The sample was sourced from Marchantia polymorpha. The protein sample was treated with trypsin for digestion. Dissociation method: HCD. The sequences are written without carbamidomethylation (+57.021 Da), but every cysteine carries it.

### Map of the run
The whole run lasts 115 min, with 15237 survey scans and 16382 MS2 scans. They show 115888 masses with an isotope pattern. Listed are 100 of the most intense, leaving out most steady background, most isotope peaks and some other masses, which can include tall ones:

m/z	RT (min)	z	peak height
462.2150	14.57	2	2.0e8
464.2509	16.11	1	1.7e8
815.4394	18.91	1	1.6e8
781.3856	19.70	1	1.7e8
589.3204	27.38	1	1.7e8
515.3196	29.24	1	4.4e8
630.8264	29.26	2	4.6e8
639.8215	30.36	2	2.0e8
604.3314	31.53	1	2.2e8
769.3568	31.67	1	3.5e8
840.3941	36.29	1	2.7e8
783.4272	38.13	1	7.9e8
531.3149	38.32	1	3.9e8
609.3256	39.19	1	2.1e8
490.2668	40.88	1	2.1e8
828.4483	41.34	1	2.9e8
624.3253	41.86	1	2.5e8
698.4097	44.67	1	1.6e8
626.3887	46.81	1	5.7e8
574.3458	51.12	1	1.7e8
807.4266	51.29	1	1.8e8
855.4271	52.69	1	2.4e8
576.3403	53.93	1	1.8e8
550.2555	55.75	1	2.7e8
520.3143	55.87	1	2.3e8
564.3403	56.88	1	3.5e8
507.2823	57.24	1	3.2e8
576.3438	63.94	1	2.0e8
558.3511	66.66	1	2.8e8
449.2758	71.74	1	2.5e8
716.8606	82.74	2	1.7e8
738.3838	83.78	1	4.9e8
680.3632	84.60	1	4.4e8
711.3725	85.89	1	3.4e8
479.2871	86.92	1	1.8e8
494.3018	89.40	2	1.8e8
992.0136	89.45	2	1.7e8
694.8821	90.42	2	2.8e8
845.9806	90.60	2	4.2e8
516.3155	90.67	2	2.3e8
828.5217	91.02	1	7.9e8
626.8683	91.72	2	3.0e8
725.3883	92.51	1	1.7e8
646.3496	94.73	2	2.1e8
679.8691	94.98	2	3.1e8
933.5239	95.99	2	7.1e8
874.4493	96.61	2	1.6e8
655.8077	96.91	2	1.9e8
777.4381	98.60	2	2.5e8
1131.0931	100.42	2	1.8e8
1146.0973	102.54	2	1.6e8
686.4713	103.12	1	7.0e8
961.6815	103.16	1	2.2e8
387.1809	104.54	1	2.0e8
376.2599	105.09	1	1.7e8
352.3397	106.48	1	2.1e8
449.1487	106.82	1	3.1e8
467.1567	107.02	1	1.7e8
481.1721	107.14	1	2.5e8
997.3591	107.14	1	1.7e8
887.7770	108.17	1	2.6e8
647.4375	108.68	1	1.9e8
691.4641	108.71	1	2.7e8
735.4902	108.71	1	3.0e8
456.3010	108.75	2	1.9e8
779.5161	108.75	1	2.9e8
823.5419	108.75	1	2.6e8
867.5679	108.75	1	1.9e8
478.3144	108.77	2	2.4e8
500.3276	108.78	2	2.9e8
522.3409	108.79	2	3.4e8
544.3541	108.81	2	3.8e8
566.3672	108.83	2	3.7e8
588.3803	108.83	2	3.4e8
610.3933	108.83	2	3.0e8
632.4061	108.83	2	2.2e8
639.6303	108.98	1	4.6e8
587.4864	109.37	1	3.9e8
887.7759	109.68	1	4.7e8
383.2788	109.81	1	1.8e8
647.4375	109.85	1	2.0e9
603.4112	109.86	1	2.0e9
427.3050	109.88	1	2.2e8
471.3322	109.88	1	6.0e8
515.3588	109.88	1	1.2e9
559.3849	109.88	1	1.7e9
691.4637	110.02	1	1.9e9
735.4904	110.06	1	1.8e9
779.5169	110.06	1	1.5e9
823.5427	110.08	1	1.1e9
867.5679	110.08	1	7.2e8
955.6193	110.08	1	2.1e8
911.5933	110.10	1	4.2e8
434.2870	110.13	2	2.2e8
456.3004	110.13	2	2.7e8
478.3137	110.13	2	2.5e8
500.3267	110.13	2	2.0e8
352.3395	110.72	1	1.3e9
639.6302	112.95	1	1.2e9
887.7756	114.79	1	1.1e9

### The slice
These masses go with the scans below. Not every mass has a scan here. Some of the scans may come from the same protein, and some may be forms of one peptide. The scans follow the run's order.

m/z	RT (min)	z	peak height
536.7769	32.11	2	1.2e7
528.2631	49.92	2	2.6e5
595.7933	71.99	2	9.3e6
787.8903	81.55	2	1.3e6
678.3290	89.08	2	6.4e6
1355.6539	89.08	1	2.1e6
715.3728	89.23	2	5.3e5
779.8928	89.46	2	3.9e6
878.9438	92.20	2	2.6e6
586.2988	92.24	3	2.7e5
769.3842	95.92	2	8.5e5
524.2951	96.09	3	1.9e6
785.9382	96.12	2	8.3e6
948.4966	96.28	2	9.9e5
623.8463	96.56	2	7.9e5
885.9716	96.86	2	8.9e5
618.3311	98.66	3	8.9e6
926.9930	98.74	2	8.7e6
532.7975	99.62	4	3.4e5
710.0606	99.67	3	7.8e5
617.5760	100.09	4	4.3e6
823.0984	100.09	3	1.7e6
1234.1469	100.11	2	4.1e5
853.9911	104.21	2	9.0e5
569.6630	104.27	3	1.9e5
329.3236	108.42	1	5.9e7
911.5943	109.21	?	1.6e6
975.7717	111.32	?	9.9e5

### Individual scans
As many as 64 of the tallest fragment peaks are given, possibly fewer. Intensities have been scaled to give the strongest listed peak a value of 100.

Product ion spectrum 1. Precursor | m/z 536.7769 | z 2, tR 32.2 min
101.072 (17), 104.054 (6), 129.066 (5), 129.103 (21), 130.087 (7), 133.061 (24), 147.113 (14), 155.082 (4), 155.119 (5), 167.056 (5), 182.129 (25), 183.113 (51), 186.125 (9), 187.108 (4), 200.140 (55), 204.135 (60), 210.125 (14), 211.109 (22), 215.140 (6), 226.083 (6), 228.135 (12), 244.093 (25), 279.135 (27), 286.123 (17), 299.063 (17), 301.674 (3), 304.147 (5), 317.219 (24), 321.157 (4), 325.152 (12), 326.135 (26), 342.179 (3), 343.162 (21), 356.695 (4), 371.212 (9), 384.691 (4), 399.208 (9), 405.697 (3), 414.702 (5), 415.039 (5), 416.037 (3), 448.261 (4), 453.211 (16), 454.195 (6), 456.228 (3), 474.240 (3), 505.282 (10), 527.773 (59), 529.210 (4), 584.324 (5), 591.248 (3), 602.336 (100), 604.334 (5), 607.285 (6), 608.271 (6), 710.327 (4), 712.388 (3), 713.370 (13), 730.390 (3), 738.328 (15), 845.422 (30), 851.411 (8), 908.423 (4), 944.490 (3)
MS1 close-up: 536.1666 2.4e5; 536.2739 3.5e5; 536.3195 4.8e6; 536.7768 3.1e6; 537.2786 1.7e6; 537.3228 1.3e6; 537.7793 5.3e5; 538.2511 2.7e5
What each peak is: 147.113 -> y1+ +K, 204.135 -> y2+ +G, 317.219 -> y3+ +I, 448.261 -> y4+ +M, 505.282 -> y5+ +G, 602.336 -> y6+ +P, 301.674 -> y6++, 730.390 -> y7+ +Q, 845.422 -> y8+ +D, 944.490 -> y9+ +V, 228.135 -> b2+ +QV, 343.162 -> b3+ +D, 129.103 -> y1-H2O+, 130.087 -> y1-NH3+, 186.125 -> y2-H2O+, 187.108 -> y2-NH3+, 713.370 -> y7-NH3+, 414.702 -> y8-NH3++, 210.125 -> b2-H2O+, 211.109 -> b2-NH3+, 325.152 -> b3-H2O+, 326.135 -> b3-NH3+, 453.211 -> b4-H2O+, 454.195 -> b4-NH3+, 607.285 -> b6-H2O+, 608.271 -> b6-NH3+, 738.328 -> b7-H2O+, 851.411 -> b8-H2O+, 101.072 -> a1+, 200.140 -> a2+, 527.773 -> p-H2O++, 155.082 -> int(PG), 244.093 -> int(DQ), 286.123 -> int(PGM), 399.208 -> int(PGMI), 456.228 -> int(PGMIG), 104.054 -> Imm-M
Hits:
1. QVDQPGMIGK 99%
Source protein: D-3-phosphoglycerate dehydrogenase (MARPO_0030s0029, A0A2R6X868)

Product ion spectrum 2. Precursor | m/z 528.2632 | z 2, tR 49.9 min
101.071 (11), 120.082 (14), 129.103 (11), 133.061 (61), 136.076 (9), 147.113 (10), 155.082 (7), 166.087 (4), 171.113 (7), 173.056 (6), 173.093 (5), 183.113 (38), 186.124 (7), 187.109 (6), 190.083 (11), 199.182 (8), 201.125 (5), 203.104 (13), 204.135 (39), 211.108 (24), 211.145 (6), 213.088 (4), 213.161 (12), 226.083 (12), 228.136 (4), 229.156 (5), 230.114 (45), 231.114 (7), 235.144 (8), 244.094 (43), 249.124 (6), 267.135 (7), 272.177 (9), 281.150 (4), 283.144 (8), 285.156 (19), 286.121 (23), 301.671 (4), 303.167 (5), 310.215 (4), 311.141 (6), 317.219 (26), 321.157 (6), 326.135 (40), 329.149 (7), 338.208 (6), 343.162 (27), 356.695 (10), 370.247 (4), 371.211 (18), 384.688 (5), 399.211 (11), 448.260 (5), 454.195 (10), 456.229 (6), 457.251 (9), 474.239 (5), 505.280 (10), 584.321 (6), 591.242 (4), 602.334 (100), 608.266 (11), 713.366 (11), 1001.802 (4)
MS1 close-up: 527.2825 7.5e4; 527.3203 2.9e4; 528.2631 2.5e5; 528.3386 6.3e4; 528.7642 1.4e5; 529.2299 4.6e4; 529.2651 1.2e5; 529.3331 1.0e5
Relative to scan 1, the neutral mass is about 17.03 Da lighter. Shared peaks include scan 1's y1+, y2+, y3+, y4+, y5+, y6+ and y6++. Moved by the same mass: that scan's b2+ to 211.108, b3+ to 326.135.
What each peak is: 147.113 -> y1+ +K, 204.135 -> y2+ +G, 317.219 -> y3+ +I, 448.260 -> y4+ +M, 505.280 -> y5+ +G, 602.334 -> y6+ +P, 301.671 -> y6++, 211.108 -> b2+ +(-17.03)-QV, 326.135 -> b3+ +D, 454.195 -> b4+ +Q, 608.266 -> b6+ +PG, 129.103 -> y1-H2O+, 186.124 -> y2-H2O+, 187.109 -> y2-NH3+, 713.366 -> y7-NH3+, 591.242 -> b6-NH3+, 183.113 -> a2+, 286.121 -> int(PGM), 343.162 -> int(VDQ), 456.229 -> int(PGMIG), 101.071 -> Imm-Q
Hits:
1. (-17.03)-QVDQPGMIGK 99%
Source protein: D-3-phosphoglycerate dehydrogenase (MARPO_0030s0029, A0A2R6X868)

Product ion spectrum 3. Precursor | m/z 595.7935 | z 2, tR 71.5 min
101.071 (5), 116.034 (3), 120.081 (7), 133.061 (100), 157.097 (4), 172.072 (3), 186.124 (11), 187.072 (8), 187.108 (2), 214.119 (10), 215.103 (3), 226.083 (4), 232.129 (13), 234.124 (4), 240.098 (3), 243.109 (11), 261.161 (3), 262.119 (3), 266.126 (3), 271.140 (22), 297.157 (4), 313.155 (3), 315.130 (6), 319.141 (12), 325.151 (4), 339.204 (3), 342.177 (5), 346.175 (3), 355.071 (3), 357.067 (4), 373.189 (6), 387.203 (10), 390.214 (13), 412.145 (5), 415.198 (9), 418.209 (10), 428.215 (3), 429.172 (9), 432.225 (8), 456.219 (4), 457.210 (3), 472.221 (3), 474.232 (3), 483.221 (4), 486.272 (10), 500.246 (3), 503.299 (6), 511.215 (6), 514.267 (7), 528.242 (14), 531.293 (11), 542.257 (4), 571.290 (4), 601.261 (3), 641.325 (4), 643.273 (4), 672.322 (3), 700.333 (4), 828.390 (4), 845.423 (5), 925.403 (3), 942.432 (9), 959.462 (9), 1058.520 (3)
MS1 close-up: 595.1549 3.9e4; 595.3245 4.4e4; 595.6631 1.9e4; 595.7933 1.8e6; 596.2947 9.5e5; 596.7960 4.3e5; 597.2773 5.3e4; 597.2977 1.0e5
What each peak is: 133.061 -> y1+ +N, 232.129 -> y2+ +V, 346.175 -> y3+ +N, 474.232 -> y4+ +Q, 157.097 -> b2+ +VG, 271.140 -> b3+ +N, 418.209 -> b4+ +F, 531.293 -> b5+ +L, 845.423 -> b8+ +GEQ, 959.462 -> b9+ +N, 1058.520 -> b10+ +V, 116.034 -> y1-NH3+, 214.119 -> y2-H2O+, 215.103 -> y2-NH3+, 456.219 -> y4-H2O+, 643.273 -> y6-NH3+, 514.267 -> b5-NH3+, 571.290 -> b6-NH3+, 700.333 -> b7-NH3+, 828.390 -> b8-NH3+, 942.432 -> b9-NH3+, 390.214 -> a4+, 503.299 -> a5+, 172.072 -> int(GN), 187.072 -> int(GE), 234.124 -> int(NF-CO), 243.109 -> int(QN), 261.161 -> int(FL), 262.119 -> int(NF), 315.130 -> int(GEQ), 319.141 -> int(GNF), 342.177 -> int(QNV), 428.215 -> int(LGEQ), 429.172 -> int(GEQN), 432.225 -> int(GNFL), 101.071 -> Imm-Q, 120.081 -> Imm-F
Hits:
1. VGNFLGEQNVN 99%
Source protein: D-3-phosphoglycerate dehydrogenase (MARPO_0030s0029, A0A2R6X868)

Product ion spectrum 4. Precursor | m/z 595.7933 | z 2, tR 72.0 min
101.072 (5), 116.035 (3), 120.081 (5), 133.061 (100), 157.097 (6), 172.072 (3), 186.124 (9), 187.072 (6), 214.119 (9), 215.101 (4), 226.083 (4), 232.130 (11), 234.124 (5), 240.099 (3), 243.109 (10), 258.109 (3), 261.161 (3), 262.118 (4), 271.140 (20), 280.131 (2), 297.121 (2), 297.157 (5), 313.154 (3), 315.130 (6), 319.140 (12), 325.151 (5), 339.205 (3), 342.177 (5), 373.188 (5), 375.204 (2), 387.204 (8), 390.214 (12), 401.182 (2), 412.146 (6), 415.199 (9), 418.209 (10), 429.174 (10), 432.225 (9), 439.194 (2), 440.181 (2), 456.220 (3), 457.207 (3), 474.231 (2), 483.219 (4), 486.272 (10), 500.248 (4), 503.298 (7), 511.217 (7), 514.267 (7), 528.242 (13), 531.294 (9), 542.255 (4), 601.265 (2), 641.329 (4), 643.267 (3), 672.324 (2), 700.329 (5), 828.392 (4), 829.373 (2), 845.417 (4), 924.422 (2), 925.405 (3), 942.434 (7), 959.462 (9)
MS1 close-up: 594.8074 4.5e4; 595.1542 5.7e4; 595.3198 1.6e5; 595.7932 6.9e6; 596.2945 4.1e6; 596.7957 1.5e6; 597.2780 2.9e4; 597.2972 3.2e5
The same precursor as scan 3. Recurring here: scan 3's b3+, b4+, b5+, b8+, b9+, y1+, y2+ and y4+.
What each peak is: 133.061 -> y1+ +N, 232.130 -> y2+ +V, 474.231 -> y4+ +QN, 157.097 -> b2+ +VG, 271.140 -> b3+ +N, 418.209 -> b4+ +F, 531.294 -> b5+ +L, 845.417 -> b8+ +GEQ, 959.462 -> b9+ +N, 116.035 -> y1-NH3+, 214.119 -> y2-H2O+, 215.101 -> y2-NH3+, 456.220 -> y4-H2O+, 457.207 -> y4-NH3+, 643.267 -> y6-NH3+, 401.182 -> b4-NH3+, 514.267 -> b5-NH3+, 700.329 -> b7-NH3+, 828.392 -> b8-NH3+, 942.434 -> b9-NH3+, 390.214 -> a4+, 503.298 -> a5+, 172.072 -> int(GN), 187.072 -> int(GE), 234.124 -> int(NF-CO), 240.099 -> int(EQ-H2O), 243.109 -> int(QN), 258.109 -> int(EQ), 261.161 -> int(FL), 262.118 -> int(NF), 297.121 -> int(GEQ-H2O), 315.130 -> int(GEQ), 319.140 -> int(GNF), 342.177 -> int(QNV), 375.204 -> int(NFL), 429.174 -> int(GEQN), 432.225 -> int(GNFL), 101.072 -> Imm-Q, 120.081 -> Imm-F
Hits:
1. VGNFLGEQNVN 99%
Source protein: D-3-phosphoglycerate dehydrogenase (MARPO_0030s0029, A0A2R6X868)

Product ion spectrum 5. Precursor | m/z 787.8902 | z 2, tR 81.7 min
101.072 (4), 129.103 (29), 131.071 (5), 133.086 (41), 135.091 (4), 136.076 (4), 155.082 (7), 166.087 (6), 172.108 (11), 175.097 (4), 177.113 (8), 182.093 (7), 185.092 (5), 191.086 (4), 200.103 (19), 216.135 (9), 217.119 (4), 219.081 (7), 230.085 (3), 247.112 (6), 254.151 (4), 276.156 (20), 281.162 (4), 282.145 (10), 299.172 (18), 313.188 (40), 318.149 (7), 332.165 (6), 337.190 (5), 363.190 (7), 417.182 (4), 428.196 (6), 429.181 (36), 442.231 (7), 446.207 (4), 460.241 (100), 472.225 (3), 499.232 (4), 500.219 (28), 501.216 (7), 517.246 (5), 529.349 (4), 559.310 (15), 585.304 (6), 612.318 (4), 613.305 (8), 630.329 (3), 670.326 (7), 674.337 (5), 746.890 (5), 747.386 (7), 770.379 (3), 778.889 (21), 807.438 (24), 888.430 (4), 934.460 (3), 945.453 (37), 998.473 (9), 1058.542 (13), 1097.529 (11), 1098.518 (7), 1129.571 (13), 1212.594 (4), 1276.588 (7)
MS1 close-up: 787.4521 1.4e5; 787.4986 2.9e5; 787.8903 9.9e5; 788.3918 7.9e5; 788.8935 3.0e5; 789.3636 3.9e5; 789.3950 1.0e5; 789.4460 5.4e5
What each peak is: 276.156 -> y2+ +KE, 363.190 -> y3+ +S, 460.241 -> y4+ +P, 559.310 -> y5+ +V, 674.337 -> y6+ +D, 888.430 -> y8+ +VD, 945.453 -> y9+ +G, 1058.542 -> y10+ +I, 1129.571 -> y11+ +A, 200.103 -> b2+ +QA, 299.172 -> b3+ +V, 446.207 -> b4+ +M(+15.99), 517.246 -> b5+ +A, 630.329 -> b6+ +I, 1212.594 -> b12+, 442.231 -> y4-H2O+, 182.093 -> b2-H2O+, 281.162 -> b3-H2O+, 282.145 -> b3-NH3+, 428.196 -> b4-H2O+, 429.181 -> b4-NH3+, 499.232 -> b5-H2O+, 500.219 -> b5-NH3+, 612.318 -> b6-H2O+, 613.305 -> b6-NH3+, 670.326 -> b7-NH3+, 1097.529 -> b11-H2O+, 1098.518 -> b11-NH3+, 101.072 -> a1+, 172.108 -> a2+, 778.889 -> p-H2O++, 185.092 -> int(PS), 191.086 -> int(M(+15.99)A-CO), 216.135 -> int(SK), 219.081 -> int(M(+15.99)A), 247.112 -> int(VM(+15.99)), 313.188 -> int(PSK), 318.149 -> int(AVM(+15.99)), 332.165 -> int(M(+15.99)AI)
Hits:
1. QAVM(+15.99)AIGVDDVPSKE 99%
Source protein: D-3-phosphoglycerate dehydrogenase (MARPO_0030s0029, A0A2R6X868)

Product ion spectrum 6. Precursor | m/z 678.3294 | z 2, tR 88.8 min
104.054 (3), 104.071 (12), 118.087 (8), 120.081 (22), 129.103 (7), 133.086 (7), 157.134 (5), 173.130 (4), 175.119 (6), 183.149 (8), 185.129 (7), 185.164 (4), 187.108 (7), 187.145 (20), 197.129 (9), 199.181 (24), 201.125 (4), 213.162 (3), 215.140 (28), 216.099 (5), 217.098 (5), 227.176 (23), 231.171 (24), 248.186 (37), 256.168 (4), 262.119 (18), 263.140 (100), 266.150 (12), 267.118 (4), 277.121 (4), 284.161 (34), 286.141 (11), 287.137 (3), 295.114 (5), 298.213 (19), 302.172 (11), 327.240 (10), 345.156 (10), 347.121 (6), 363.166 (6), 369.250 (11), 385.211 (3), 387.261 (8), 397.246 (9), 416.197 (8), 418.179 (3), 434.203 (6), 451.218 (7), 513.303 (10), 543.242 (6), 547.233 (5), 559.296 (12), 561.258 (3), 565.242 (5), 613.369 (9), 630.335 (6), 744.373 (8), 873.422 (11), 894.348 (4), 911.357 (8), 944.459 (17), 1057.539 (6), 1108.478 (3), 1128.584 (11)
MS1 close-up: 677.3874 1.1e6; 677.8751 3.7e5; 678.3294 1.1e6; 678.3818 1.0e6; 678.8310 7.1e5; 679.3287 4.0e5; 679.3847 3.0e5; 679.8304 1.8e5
What each peak is: 118.087 -> y1+ +V, 231.171 -> y2+ +L, 262.119 -> b2+ +FN, 363.166 -> b3+ +T, 434.203 -> b4+ +A, 565.242 -> b5+ +M, 911.357 -> b9+, 213.162 -> y2-H2O+, 345.156 -> b3-H2O+, 416.197 -> b4-H2O+, 547.233 -> b5-H2O+, 104.054 -> Imm-M, 120.081 -> Imm-F
Hits:
1. FNTAMSSGDITLV 99%
Source protein: D-3-phosphoglycerate dehydrogenase (MARPO_0030s0029, A0A2R6X868)

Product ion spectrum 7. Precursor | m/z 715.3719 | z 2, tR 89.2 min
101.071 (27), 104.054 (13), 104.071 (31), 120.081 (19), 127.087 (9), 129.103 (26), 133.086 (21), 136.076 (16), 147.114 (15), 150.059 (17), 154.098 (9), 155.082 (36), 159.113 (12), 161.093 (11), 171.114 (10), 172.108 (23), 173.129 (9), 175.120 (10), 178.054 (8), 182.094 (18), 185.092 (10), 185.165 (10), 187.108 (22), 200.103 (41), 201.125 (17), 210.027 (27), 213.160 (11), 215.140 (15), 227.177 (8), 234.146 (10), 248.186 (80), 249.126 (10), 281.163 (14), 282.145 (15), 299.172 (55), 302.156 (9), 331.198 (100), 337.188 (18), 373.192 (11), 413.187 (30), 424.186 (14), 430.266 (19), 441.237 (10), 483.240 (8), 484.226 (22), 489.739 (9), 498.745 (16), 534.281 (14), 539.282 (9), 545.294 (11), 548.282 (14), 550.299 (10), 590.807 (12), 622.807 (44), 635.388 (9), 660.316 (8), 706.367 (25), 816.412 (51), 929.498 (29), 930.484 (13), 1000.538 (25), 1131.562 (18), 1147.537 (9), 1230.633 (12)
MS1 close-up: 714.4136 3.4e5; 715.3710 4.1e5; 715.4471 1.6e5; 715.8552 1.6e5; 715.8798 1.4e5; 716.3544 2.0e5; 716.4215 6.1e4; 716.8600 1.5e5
What each peak is: 147.114 -> y1+ +K, 234.146 -> y2+ +S, 331.198 -> y3+ +P, 430.266 -> y4+ +V, 545.294 -> y5+ +D, 660.316 -> y6+ +D, 816.412 -> y8+ +GV, 929.498 -> y9+ +I, 1000.538 -> y10+ +A, 1131.562 -> y11+ +M, 1230.633 -> y12+ +V, 200.103 -> b2+ +QA, 299.172 -> b3+ +V, 129.103 -> y1-H2O+, 182.094 -> b2-H2O+, 281.163 -> b3-H2O+, 282.145 -> b3-NH3+, 413.187 -> b4-NH3+, 483.240 -> b5-H2O+, 484.226 -> b5-NH3+, 101.071 -> a1+, 172.108 -> a2+, 706.367 -> p-H2O++, 171.114 -> int(AV), 185.092 -> int(PS), 302.156 -> int(AVM), 373.192 -> int(AVMA), 104.054 -> Imm-M
Hits:
1. QAVMAIGVDDVPSK 99%
Source protein: D-3-phosphoglycerate dehydrogenase (MARPO_0030s0029, A0A2R6X868)

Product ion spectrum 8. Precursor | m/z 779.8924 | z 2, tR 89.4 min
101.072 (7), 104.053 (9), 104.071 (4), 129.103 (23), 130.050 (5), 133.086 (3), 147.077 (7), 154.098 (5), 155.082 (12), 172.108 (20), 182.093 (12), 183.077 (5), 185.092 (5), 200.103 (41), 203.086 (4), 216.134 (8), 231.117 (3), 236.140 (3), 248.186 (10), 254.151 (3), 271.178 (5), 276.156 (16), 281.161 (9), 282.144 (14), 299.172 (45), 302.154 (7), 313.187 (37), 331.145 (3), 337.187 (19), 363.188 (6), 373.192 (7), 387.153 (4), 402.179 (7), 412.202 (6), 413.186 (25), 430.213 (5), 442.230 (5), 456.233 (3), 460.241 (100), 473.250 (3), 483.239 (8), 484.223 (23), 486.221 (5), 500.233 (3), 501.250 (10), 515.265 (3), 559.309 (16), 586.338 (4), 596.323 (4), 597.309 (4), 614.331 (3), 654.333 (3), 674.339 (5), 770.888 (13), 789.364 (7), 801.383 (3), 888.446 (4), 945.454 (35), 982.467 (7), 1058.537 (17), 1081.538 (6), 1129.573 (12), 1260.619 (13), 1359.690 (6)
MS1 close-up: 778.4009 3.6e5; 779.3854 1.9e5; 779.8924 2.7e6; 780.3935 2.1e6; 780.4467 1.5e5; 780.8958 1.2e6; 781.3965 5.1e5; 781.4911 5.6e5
Relative to scan 5, this peptide measures about 16.00 Da lighter. The peaks in common include scan 5's y2+, y3+, y4+, y5+, y6+, y9+, y10+ and y11+. Moved by the same mass: that scan's b4+ to 430.213, b5+ to 501.250, b6+ to 614.331.
What each peak is: 276.156 -> y2+ +KE, 363.188 -> y3+ +S, 460.241 -> y4+ +P, 559.309 -> y5+ +V, 674.339 -> y6+ +D, 789.364 -> y7+ +D, 945.454 -> y9+ +GV, 1058.537 -> y10+ +I, 1129.573 -> y11+ +A, 1260.619 -> y12+ +M, 1359.690 -> y13+ +V, 200.103 -> b2+ +QA, 299.172 -> b3+ +V, 430.213 -> b4+ +M, 501.250 -> b5+ +A, 614.331 -> b6+ +I, 130.050 -> y1-H2O+, 442.230 -> y4-H2O+, 182.093 -> b2-H2O+, 183.077 -> b2-NH3+, 281.161 -> b3-H2O+, 282.144 -> b3-NH3+, 412.202 -> b4-H2O+, 413.186 -> b4-NH3+, 483.239 -> b5-H2O+, 484.223 -> b5-NH3+, 596.323 -> b6-H2O+, 597.309 -> b6-NH3+, 654.333 -> b7-NH3+, 982.467 -> b10-H2O+, 1081.538 -> b11-H2O+, 101.072 -> a1+, 172.108 -> a2+, 271.178 -> a3+, 586.338 -> a6+, 770.888 -> p-H2O++, 185.092 -> int(PS), 203.086 -> int(MA), 216.134 -> int(SK), 231.117 -> int(VM), 302.154 -> int(AVM), 313.187 -> int(PSK), 373.192 -> int(AVMA), 387.153 -> int(GVDD), 104.053 -> Imm-M
Hits:
1. QAVMAIGVDDVPSKE 99%
Source protein: D-3-phosphoglycerate dehydrogenase (MARPO_0030s0029, A0A2R6X868)

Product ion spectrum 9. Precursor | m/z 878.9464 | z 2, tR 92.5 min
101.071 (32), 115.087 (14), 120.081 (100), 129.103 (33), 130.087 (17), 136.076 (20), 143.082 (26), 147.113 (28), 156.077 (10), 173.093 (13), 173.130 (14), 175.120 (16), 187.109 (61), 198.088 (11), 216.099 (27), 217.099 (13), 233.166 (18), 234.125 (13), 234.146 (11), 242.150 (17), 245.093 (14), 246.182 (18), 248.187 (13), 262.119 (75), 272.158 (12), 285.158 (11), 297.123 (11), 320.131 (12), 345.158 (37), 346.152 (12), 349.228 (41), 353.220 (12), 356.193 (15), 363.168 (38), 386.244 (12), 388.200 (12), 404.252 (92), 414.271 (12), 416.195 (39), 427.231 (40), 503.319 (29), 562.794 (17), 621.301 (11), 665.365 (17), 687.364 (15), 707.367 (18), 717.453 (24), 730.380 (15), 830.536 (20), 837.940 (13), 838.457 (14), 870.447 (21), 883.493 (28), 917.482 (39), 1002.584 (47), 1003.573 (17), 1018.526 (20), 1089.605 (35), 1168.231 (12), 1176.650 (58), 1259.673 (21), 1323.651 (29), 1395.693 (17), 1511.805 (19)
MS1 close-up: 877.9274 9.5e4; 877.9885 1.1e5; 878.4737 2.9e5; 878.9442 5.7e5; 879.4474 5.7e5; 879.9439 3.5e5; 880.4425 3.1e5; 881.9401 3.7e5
What each peak is: 147.113 -> y1+ +K, 246.182 -> y2+ +V, 404.252 -> y4+ +GT, 503.319 -> y5+ +V, 717.453 -> y7+ +TL, 830.536 -> y8+ +I, 1002.584 -> y10+ +GD, 1176.650 -> y12+ +SS, 262.119 -> b2+ +FN, 363.168 -> b3+ +T, 129.103 -> y1-H2O+, 130.087 -> y1-NH3+, 386.244 -> y4-H2O+, 245.093 -> b2-NH3+, 345.158 -> b3-H2O+, 416.195 -> b4-H2O+, 234.125 -> a2+, 173.093 -> int(TA), 198.088 -> int(NT-H2O), 216.099 -> int(NT), 320.131 -> int(TAM(+15.99)), 120.081 -> Imm-F
Hits:
1. FNTAM(+15.99)SSGDITLVGTVK 99%
Source protein: D-3-phosphoglycerate dehydrogenase (MARPO_0030s0029, A0A2R6X868)

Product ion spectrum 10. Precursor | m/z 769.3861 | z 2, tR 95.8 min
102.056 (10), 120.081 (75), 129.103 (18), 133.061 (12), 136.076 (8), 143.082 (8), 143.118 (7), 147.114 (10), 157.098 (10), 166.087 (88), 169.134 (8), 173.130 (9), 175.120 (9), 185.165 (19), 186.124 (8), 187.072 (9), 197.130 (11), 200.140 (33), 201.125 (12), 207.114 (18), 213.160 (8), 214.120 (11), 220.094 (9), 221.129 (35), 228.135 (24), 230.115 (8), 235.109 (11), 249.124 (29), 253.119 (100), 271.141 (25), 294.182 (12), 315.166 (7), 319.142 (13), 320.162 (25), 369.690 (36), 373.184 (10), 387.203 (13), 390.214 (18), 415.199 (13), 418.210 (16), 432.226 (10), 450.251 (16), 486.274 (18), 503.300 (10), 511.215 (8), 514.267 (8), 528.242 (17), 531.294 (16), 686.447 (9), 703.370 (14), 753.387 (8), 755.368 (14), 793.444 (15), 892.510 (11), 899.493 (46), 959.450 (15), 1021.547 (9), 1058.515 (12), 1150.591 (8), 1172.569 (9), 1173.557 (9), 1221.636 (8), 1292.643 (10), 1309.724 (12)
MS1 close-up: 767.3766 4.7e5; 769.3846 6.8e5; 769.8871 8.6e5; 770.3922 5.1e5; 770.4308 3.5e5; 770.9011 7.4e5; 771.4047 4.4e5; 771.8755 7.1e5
Relative to scan 3, the neutral mass is about 347.19 Da heavier. Shared peaks include that scan's b2+, b3+, b4+, b5+, b9+ and b10+.
What each peak is: 166.087 -> y1+ +F, 253.119 -> y2+ +S, 157.098 -> b2+ +VG, 271.141 -> b3+ +N, 418.210 -> b4+ +F, 531.294 -> b5+ +L, 959.450 -> b9+, 1058.515 -> b10+ +V, 1172.569 -> b11+ +N, 235.109 -> y2-H2O+, 514.267 -> b5-NH3+, 129.103 -> a2+, 390.214 -> a4+, 503.300 -> a5+, 315.166 -> int(NIS), 319.142 -> int(GNF), 432.226 -> int(GNFL), 102.056 -> Imm-E, 120.081 -> Imm-F
Hits:
1. VGNFLGEQNVNISF 99%
Source protein: D-3-phosphoglycerate dehydrogenase (MARPO_0030s0029, A0A2R6X868)

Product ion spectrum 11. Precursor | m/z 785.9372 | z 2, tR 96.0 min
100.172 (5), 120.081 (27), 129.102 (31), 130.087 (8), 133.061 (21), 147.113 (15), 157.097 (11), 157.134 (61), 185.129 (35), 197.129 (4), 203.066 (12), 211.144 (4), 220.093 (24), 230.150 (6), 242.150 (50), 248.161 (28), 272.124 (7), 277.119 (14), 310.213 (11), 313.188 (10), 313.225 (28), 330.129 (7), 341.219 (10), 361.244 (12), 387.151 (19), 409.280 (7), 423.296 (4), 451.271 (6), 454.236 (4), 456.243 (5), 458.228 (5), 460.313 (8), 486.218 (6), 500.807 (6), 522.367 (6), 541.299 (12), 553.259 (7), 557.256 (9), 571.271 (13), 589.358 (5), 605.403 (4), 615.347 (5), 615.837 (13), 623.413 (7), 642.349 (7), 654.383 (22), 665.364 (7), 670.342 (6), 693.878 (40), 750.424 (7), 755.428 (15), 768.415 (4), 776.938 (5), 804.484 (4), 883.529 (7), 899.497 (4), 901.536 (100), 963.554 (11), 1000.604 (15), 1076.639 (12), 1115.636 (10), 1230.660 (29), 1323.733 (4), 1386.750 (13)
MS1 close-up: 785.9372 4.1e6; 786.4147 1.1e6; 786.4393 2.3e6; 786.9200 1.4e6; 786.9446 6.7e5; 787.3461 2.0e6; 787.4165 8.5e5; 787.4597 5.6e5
What each peak is: 147.113 -> y1+ +K, 248.161 -> y2+ +T, 361.244 -> y3+ +L, 460.313 -> y4+ +V, 589.358 -> y5+ +E, 804.484 -> y7+ +SK, 901.536 -> y8+ +P, 451.271 -> y8++, 1000.604 -> y9+ +V, 500.807 -> y9++, 1115.636 -> y10+ +D, 1230.660 -> y11+ +D, 615.837 -> y11++, 665.364 -> y12++ +V, 1386.750 -> y13+ +G, 693.878 -> y13++, 750.424 -> y14++ +I, 185.129 -> b2+ +AI, 242.150 -> b3+ +G, 341.219 -> b4+ +V, 456.243 -> b5+ +D, 571.271 -> b6+ +D, 670.342 -> b7+ +V, 129.102 -> y1-H2O+, 130.087 -> y1-NH3+, 230.150 -> y2-H2O+, 883.529 -> y8-H2O+, 553.259 -> b6-H2O+, 157.134 -> a2+, 313.225 -> a4+, 642.349 -> a7+, 776.938 -> p-H2O++, 157.097 -> int(GV), 197.129 -> int(VP), 272.124 -> int(GVD), 313.188 -> int(PSK), 330.129 -> int(VDD), 387.151 -> int(GVDD), 541.299 -> int(PSKEV), 654.383 -> int(PSKEVL)
Hits:
1. AIGVDDVPSKEVLTK 99%
Source protein: D-3-phosphoglycerate dehydrogenase (MARPO_0030s0029, A0A2R6X868)

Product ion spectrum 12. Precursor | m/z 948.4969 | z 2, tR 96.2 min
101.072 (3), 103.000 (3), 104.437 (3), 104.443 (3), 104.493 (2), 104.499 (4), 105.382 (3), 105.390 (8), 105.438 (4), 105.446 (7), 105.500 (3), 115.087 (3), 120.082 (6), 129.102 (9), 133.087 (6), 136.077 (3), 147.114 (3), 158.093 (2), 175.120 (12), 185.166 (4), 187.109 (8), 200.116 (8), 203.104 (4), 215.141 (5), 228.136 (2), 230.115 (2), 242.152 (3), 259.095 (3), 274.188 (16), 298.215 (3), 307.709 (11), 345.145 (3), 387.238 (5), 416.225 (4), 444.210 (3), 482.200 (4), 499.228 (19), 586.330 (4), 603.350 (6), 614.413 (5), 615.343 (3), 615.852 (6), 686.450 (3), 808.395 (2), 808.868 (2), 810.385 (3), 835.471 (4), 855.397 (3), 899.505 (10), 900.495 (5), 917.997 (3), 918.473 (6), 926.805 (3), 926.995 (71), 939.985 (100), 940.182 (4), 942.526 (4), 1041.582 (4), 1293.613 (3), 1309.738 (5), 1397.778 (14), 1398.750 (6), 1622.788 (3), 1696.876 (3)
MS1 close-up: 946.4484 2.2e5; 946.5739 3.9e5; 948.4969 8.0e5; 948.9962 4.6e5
What each peak is: 175.120 -> y1+ +R, 274.188 -> y2+ +V, 603.350 -> y5+ +SIE, 942.526 -> y8+ +PLE, 1041.582 -> y9+ +V, 1397.778 -> y13+, 1696.876 -> y16+ +PSD, 200.116 -> b1+ +(+43.01)-R, 499.228 -> b4+ +PSD, 855.397 -> b8+, 1622.788 -> b15+, 158.093 -> y1-NH3+, 586.330 -> y5-NH3+, 482.200 -> b4-NH3+, 939.985 -> p-NH3++, 228.136 -> int(GAV)
Hits:
1. (+43.01)-RPSDGAVEVPLESIEVR 40%
Source protein: D-3-phosphoglycerate dehydrogenase (MARPO_0030s0029, A0A2R6X868), if the peptide is right

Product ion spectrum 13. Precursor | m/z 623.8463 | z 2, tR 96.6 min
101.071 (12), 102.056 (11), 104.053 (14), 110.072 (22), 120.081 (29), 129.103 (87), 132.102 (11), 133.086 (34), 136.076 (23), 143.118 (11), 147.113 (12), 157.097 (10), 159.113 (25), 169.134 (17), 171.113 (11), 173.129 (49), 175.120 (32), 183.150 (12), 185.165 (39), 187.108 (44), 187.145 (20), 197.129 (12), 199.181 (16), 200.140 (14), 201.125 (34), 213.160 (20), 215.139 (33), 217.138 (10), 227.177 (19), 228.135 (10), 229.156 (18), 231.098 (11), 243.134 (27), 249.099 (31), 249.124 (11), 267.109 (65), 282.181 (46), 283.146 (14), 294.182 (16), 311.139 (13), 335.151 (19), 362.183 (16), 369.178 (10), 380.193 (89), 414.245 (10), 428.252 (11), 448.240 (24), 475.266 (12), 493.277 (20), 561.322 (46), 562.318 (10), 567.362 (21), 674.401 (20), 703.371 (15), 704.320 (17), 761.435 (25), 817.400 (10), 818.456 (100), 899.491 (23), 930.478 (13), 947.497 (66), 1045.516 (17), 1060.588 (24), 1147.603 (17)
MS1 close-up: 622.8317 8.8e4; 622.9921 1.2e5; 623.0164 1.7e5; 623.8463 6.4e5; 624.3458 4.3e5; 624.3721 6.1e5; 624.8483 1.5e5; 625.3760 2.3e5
What each peak is: 175.120 -> y1+ +R, 335.151 -> y2+ +C, 448.240 -> y3+ +L, 561.322 -> y4+ +I, 674.401 -> y5+ +I, 761.435 -> y6+ +S, 818.456 -> y7+ +G, 947.497 -> y8+ +E, 1060.588 -> y9+ +L, 1147.603 -> y10+ +S, 187.108 -> b2+ +VS, 930.478 -> y8-NH3+, 282.181 -> b3-H2O+, 159.113 -> a2+, 102.056 -> Imm-E
Hits:
1. VSLEGSIILCR 99%
Source protein: D-3-phosphoglycerate dehydrogenase (MARPO_0030s0029, A0A2R6X868)

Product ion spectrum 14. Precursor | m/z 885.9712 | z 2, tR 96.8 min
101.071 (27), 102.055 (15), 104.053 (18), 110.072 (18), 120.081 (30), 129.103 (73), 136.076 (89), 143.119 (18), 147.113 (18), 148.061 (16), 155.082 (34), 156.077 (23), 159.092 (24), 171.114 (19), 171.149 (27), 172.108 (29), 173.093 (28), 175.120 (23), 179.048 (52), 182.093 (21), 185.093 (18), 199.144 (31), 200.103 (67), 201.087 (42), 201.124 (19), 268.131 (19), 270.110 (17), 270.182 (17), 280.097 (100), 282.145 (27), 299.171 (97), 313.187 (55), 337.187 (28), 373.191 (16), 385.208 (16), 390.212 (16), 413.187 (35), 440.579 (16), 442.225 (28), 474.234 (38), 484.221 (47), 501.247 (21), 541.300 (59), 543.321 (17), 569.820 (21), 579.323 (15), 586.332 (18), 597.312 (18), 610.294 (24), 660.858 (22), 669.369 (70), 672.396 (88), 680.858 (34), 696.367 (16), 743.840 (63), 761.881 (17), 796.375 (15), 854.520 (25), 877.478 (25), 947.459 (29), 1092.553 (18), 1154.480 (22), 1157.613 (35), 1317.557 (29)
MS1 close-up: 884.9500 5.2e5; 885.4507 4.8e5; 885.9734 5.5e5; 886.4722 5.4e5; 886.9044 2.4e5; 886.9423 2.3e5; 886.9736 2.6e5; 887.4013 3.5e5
Compared with scan 8, this peptide measures about 212.16 Da heavier. Shared peaks include that scan's b2+, b3+ and b5+. Shifted by that mass: that scan's y4+ to 672.396 (y6+ here), y9+ to 1157.613 (y11+ here).
What each peak is: 672.396 -> y6+, 1157.613 -> y11+, 200.103 -> b2+ +QA, 299.171 -> b3+ +V, 501.247 -> b5+ +MA, 182.093 -> b2-H2O+, 282.145 -> b3-NH3+, 413.187 -> b4-NH3+, 484.221 -> b5-NH3+, 597.312 -> b6-NH3+, 761.881 -> b15-H2O++, 101.071 -> a1+, 172.108 -> a2+, 270.182 -> int(IGV), 313.187 -> int(PSK), 373.191 -> int(AVMA), 385.208 -> int(IGVD), 541.300 -> int(PSKEV), 102.055 -> Imm-E, 104.053 -> Imm-M
Hits:
1. QAVMAIGVDDVPSKEVL 85%
Source protein: D-3-phosphoglycerate dehydrogenase (MARPO_0030s0029, A0A2R6X868)

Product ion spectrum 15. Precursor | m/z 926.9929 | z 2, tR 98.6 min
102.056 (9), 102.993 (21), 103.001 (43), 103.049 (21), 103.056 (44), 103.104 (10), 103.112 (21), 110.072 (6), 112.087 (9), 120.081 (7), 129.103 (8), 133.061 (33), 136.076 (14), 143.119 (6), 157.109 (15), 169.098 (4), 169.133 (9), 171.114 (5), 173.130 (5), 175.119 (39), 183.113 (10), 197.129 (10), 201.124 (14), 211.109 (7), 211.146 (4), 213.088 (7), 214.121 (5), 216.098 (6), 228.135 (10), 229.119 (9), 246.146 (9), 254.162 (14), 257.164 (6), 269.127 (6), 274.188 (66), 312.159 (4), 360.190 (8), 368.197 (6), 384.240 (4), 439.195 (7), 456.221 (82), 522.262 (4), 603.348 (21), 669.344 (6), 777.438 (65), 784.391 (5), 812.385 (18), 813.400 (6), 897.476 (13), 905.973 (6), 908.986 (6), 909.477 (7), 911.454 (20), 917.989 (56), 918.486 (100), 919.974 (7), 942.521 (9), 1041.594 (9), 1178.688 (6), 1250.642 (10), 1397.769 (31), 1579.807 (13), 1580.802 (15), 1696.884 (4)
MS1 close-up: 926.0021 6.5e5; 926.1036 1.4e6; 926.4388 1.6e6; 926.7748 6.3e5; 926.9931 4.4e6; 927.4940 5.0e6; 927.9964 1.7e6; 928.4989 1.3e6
What each peak is: 175.119 -> y1+ +R, 274.188 -> y2+ +V, 603.348 -> y5+ +SIE, 942.521 -> y8+ +PLE, 1041.594 -> y9+ +V, 1397.769 -> y13+, 1696.884 -> y16+ +PSD, 254.162 -> b2+ +RP, 456.221 -> b4+ +SD, 812.385 -> b8+, 911.454 -> b9+ +V, 1250.642 -> b12+ +PLE, 669.344 -> b13++ +S, 1579.807 -> b15+ +IE, 157.109 -> y1-H2O+, 257.164 -> y2-NH3+, 439.195 -> b4-NH3+, 784.391 -> a8+, 917.989 -> p-H2O++, 918.486 -> p-NH3++, 143.119 -> int(AV-CO), 169.133 -> int(VP-CO), 171.114 -> int(AV), 173.130 -> int(SI-CO), 183.113 -> int(SI-H2O), 197.129 -> int(VP), 201.124 -> int(SI), 211.109 -> int(VE-H2O), 211.146 -> int(PL), 228.135 -> int(GAV), 229.119 -> int(VE), 102.056 -> Imm-E, 112.087 -> Imm-R-NH3, 1580.802 -> b15+ isotope
Hits:
1. RPSDGAVEVPLESIEVR 99%
Source protein: D-3-phosphoglycerate dehydrogenase (MARPO_0030s0029, A0A2R6X868)

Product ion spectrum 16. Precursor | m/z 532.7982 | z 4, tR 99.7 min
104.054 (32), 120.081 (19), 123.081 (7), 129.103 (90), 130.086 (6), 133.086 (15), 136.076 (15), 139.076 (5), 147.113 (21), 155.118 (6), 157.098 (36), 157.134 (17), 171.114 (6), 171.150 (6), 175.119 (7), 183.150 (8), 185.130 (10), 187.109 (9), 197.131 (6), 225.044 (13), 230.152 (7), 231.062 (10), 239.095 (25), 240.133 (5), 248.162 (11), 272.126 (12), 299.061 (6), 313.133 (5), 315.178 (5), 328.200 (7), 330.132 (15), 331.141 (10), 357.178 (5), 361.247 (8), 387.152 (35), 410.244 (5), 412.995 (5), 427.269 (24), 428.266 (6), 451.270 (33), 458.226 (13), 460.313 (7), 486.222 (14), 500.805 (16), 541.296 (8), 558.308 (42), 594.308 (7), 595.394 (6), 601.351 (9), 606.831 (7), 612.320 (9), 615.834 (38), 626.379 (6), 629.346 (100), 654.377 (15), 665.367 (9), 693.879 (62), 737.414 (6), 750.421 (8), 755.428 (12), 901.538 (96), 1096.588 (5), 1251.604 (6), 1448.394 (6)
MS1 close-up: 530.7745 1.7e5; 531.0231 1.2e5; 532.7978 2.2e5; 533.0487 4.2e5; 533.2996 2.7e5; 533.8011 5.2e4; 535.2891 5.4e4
Compared with scan 11, the neutral mass is about 557.30 Da heavier. Recurring here: scan 11's y4+, y8+, y8++, y9++, y11++, y12++, y13++ and y14++.
What each peak is: 147.113 -> y1+ +K, 248.162 -> y2+ +T, 361.247 -> y3+ +L, 460.313 -> y4+ +V, 901.538 -> y8+, 451.270 -> y8++, 500.805 -> y9++ +V, 615.834 -> y11++ +DD, 665.367 -> y12++ +V, 693.879 -> y13++ +G, 750.421 -> y14++ +I, 328.200 -> b3+ +KQA, 427.269 -> b4+ +V, 558.308 -> b5+ +M, 629.346 -> b6+ +A, 315.178 -> b6++, 129.103 -> y1-H2O+, 130.086 -> y1-NH3+, 230.152 -> y2-H2O+, 606.831 -> y11-H2O++, 240.133 -> b2-NH3+, 120.081 -> b2-H2O++, 410.244 -> b4-NH3+, 612.320 -> b6-NH3+, 601.351 -> a6+, 157.098 -> int(GV), 157.134 -> int(AI-CO), 171.114 -> int(AV), 185.130 -> int(AI), 197.131 -> int(VP), 231.062 -> int(DD), 272.126 -> int(GVD), 330.132 -> int(VDD), 387.152 -> int(GVDD), 541.296 -> int(PSKEV), 104.054 -> Imm-M
Hits:
1. KQAVMAIGVDDVPSKEVLTK 99%
Source protein: D-3-phosphoglycerate dehydrogenase (MARPO_0030s0029, A0A2R6X868)

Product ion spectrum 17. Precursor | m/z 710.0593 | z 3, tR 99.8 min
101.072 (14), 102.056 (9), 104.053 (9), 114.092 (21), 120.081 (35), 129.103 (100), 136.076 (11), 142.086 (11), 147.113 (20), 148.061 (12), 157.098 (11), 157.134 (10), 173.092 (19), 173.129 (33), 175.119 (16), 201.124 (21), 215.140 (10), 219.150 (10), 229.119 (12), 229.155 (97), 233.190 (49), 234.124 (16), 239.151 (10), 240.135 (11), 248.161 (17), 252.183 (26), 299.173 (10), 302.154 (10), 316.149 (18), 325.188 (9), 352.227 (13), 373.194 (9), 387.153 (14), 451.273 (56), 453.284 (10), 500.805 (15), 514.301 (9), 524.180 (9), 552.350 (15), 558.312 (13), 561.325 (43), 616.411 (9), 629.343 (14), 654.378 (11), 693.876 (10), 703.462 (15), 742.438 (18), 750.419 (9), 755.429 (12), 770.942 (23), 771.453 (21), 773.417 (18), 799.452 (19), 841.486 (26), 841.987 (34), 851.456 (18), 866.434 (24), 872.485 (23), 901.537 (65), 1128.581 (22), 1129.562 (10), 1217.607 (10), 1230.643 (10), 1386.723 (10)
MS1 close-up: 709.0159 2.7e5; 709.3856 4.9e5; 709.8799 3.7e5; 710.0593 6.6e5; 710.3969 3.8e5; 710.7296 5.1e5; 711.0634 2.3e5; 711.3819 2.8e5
Same neutral mass as scan 16, at another charge and at about the same time. Recurring here: scan 16's b6+, y1+, y2+, y8+, y8++, y9++, y13++ and y14++.
What each peak is: 147.113 -> y1+ +K, 248.161 -> y2+ +T, 901.537 -> y8+, 451.273 -> y8++, 500.805 -> y9++ +V, 1230.643 -> y11+ +DD, 693.876 -> y13++ +GV, 750.419 -> y14++ +I, 851.456 -> y16++ +MA, 558.312 -> b5+, 629.343 -> b6+ +A, 742.438 -> b7+ +I, 799.452 -> b8+ +G, 1128.581 -> b11+ +VDD, 129.103 -> y1-H2O+, 239.151 -> b2-H2O+, 240.135 -> b2-NH3+, 771.453 -> a8+, 299.173 -> int(QAV), 302.154 -> int(AVM), 373.194 -> int(AVMA), 387.153 -> int(GVDD), 654.378 -> int(PSKEVL), 101.072 -> Imm-Q, 102.056 -> Imm-E, 104.053 -> Imm-M
Hits:
1. KQAVMAIGVDDVPSKEVLTK 99%
Source protein: D-3-phosphoglycerate dehydrogenase (MARPO_0030s0029, A0A2R6X868)

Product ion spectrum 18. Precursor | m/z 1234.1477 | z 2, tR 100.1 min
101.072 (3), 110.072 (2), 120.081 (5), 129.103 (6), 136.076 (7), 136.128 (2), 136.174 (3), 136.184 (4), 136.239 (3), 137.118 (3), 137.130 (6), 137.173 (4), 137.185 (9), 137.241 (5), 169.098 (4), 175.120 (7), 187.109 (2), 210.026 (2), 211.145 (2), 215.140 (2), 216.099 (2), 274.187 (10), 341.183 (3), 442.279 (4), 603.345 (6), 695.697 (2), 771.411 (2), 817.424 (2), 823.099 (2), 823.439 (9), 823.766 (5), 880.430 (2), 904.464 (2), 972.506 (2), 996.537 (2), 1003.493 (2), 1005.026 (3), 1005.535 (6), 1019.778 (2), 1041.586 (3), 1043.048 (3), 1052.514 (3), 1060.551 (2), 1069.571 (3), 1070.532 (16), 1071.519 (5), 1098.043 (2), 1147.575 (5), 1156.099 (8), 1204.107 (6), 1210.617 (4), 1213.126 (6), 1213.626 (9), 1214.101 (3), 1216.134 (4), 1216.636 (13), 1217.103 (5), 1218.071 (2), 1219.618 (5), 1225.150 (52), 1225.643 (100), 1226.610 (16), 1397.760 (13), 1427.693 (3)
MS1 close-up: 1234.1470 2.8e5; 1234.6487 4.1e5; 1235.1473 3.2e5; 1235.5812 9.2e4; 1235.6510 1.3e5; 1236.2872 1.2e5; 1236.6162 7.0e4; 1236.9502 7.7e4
Against scan 15, the neutral mass is about 614.31 Da heavier. Shared peaks include that scan's y1+, y2+, y5+, y9+ and y13+. Shifted by that mass: scan 15's b4+ to 1070.532 (b9+ here).
What each peak is: 175.120 -> y1+ +R, 274.187 -> y2+ +V, 603.345 -> y5+ +SIE, 1041.586 -> y9+, 1397.760 -> y13+, 1005.026 -> y18++, 1069.571 -> y19++ +E, 771.411 -> b6+, 1070.532 -> b9+ +PSD, 996.537 -> y18-NH3++, 1060.551 -> y19-H2O++, 1052.514 -> b9-H2O+, 1225.150 -> p-H2O++, 1225.643 -> p-NH3++, 211.145 -> int(PL), 1005.535 -> y18++ isotope
Hits:
1. ISEERRPSDGAVEVPLESIEVR 90%
Source protein: D-3-phosphoglycerate dehydrogenase (MARPO_0030s0029, A0A2R6X868)

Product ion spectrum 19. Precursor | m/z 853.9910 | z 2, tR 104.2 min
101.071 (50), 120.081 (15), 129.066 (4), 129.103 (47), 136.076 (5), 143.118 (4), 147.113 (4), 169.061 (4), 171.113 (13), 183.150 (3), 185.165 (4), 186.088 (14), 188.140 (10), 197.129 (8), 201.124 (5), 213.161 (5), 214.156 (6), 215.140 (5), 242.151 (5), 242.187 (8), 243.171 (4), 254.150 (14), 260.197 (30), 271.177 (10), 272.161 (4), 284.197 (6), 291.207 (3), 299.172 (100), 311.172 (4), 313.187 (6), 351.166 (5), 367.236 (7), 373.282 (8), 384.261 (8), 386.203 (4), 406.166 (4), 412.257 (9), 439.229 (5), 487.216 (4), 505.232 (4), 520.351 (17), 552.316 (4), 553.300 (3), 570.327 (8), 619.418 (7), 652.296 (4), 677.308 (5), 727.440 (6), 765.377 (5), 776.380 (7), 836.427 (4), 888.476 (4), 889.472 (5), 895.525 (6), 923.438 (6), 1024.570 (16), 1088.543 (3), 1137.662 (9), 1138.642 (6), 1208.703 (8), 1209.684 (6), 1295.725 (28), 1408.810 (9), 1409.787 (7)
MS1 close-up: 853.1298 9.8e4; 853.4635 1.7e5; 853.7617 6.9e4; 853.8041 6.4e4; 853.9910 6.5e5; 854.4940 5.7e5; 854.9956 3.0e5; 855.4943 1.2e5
What each peak is: 260.197 -> y2+ +KL, 373.282 -> y3+ +L, 520.351 -> y4+ +F, 619.418 -> y5+ +V, 895.525 -> y7+ +EF, 1024.570 -> y8+ +E, 1137.662 -> y9+ +I, 1208.703 -> y10+ +A, 1295.725 -> y11+ +S, 1408.810 -> y12+ +I, 171.113 -> b2+ +IG, 299.172 -> b3+ +Q, 412.257 -> b4+ +I, 570.327 -> b6+ +SA, 242.187 -> y2-H2O+, 243.171 -> y2-NH3+, 552.316 -> b6-H2O+, 553.300 -> b6-NH3+, 143.118 -> a2+, 271.177 -> a3+, 384.261 -> a4+, 186.088 -> int(GQ), 201.124 -> int(IS), 214.156 -> int(QI-CO), 242.151 -> int(QI), 254.150 -> int(ISA-H2O), 272.161 -> int(ISA), 386.203 -> int(GQIS), 505.232 -> int(EEFV), 101.071 -> Imm-Q, 120.081 -> Imm-F
Hits:
1. IGQISAIEEFVFLKL 99%
Source protein: D-3-phosphoglycerate dehydrogenase (MARPO_0030s0029, A0A2R6X868)

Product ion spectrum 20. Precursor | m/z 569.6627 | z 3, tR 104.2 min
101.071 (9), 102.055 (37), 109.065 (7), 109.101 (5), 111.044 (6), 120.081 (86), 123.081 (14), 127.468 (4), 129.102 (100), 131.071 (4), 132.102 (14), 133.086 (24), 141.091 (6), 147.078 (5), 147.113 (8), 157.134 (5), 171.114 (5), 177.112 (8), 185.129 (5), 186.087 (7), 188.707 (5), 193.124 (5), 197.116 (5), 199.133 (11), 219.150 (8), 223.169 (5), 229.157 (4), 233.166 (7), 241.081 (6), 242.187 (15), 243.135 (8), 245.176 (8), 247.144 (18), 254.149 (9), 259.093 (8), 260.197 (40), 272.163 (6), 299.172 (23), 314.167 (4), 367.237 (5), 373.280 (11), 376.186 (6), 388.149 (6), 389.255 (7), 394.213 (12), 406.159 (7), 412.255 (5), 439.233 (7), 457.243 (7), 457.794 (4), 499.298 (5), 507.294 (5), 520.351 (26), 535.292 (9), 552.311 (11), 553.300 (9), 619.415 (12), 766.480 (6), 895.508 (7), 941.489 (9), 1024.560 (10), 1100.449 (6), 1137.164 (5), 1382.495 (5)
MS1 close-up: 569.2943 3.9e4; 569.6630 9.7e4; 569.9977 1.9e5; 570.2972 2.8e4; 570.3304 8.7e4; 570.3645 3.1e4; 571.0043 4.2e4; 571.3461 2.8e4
Same neutral mass as scan 19, in a different charge state and at about the same time. The peaks in common include that scan's b2+, b3+, b4+, y2+, y3+, y4+, y5+ and y8+.
What each peak is: 132.102 -> y1+ +L, 260.197 -> y2+ +K, 373.280 -> y3+ +L, 520.351 -> y4+ +F, 619.415 -> y5+ +V, 766.480 -> y6+ +F, 1024.560 -> y8+ +EE, 171.114 -> b2+ +IG, 299.172 -> b3+ +Q, 412.255 -> b4+ +I, 941.489 -> b9+, 242.187 -> y2-H2O+, 552.311 -> b6-H2O+, 553.300 -> b6-NH3+, 254.149 -> int(ISA-H2O), 272.163 -> int(ISA), 376.186 -> int(EFV), 388.149 -> int(EEF-H2O), 389.255 -> int(FLK), 394.213 -> int(FVF), 406.159 -> int(EEF), 507.294 -> int(FVFL), 101.071 -> Imm-Q, 102.055 -> Imm-E, 120.081 -> Imm-F
Hits:
1. IGQISAIEEFVFLKL 99%
Source protein: D-3-phosphoglycerate dehydrogenase (MARPO_0030s0029, A0A2R6X868)

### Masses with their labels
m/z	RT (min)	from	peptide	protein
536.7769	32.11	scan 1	QVDQPGMIGK	D-3-phosphoglycerate dehydrogenase (A0A2R6X868)
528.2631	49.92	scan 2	(-17.03)-QVDQPGMIGK	D-3-phosphoglycerate dehydrogenase (A0A2R6X868)
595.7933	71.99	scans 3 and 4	VGNFLGEQNVN	D-3-phosphoglycerate dehydrogenase (A0A2R6X868)
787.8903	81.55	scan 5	QAVM(+15.99)AIGVDDVPSKE	D-3-phosphoglycerate dehydrogenase (A0A2R6X868)
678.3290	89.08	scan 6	FNTAMSSGDITLV	D-3-phosphoglycerate dehydrogenase (A0A2R6X868)
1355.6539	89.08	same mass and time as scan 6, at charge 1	FNTAMSSGDITLV	D-3-phosphoglycerate dehydrogenase (A0A2R6X868)
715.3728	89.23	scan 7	QAVMAIGVDDVPSK	D-3-phosphoglycerate dehydrogenase (A0A2R6X868)
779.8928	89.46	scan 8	QAVMAIGVDDVPSKE	D-3-phosphoglycerate dehydrogenase (A0A2R6X868)
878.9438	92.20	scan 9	FNTAM(+15.99)SSGDITLVGTVK	D-3-phosphoglycerate dehydrogenase (A0A2R6X868)
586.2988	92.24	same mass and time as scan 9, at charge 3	FNTAM(+15.99)SSGDITLVGTVK	D-3-phosphoglycerate dehydrogenase (A0A2R6X868)
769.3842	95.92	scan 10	VGNFLGEQNVNISF	D-3-phosphoglycerate dehydrogenase (A0A2R6X868)
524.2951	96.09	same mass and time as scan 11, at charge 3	AIGVDDVPSKEVLTK	D-3-phosphoglycerate dehydrogenase (A0A2R6X868)
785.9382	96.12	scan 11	AIGVDDVPSKEVLTK	D-3-phosphoglycerate dehydrogenase (A0A2R6X868)
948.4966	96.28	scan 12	(+43.01)-RPSDGAVEVPLESIEVR (only a guess)	D-3-phosphoglycerate dehydrogenase (A0A2R6X868), if the peptide is right
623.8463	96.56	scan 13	VSLEGSIILCR	D-3-phosphoglycerate dehydrogenase (A0A2R6X868)
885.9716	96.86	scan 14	QAVMAIGVDDVPSKEVL	D-3-phosphoglycerate dehydrogenase (A0A2R6X868)
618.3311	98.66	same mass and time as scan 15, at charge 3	RPSDGAVEVPLESIEVR	D-3-phosphoglycerate dehydrogenase (A0A2R6X868)
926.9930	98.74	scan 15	RPSDGAVEVPLESIEVR	D-3-phosphoglycerate dehydrogenase (A0A2R6X868)
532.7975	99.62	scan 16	KQAVMAIGVDDVPSKEVLTK	D-3-phosphoglycerate dehydrogenase (A0A2R6X868)
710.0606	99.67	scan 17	KQAVMAIGVDDVPSKEVLTK	D-3-phosphoglycerate dehydrogenase (A0A2R6X868)
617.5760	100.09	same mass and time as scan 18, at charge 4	ISEERRPSDGAVEVPLESIEVR	D-3-phosphoglycerate dehydrogenase (A0A2R6X868)
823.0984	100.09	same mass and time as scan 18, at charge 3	ISEERRPSDGAVEVPLESIEVR	D-3-phosphoglycerate dehydrogenase (A0A2R6X868)
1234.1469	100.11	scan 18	ISEERRPSDGAVEVPLESIEVR	D-3-phosphoglycerate dehydrogenase (A0A2R6X868)
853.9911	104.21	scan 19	IGQISAIEEFVFLKL	D-3-phosphoglycerate dehydrogenase (A0A2R6X868)
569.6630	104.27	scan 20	IGQISAIEEFVFLKL	D-3-phosphoglycerate dehydrogenase (A0A2R6X868)
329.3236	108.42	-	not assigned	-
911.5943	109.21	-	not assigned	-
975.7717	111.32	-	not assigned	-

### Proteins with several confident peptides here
- Scans 1, 2, 3, 4, 5, 6, 7, 8, 9, 10, 11, 13, 14, 15, 16, 17, 18, 19 and 20: 14 peptides of D-3-phosphoglycerate dehydrogenase (MARPO_0030s0029, A0A2R6X868). These scans cover residues 491-512, 520-536, 552-586 and 596-630 of its 630 residues. Scan 12 may belong here too.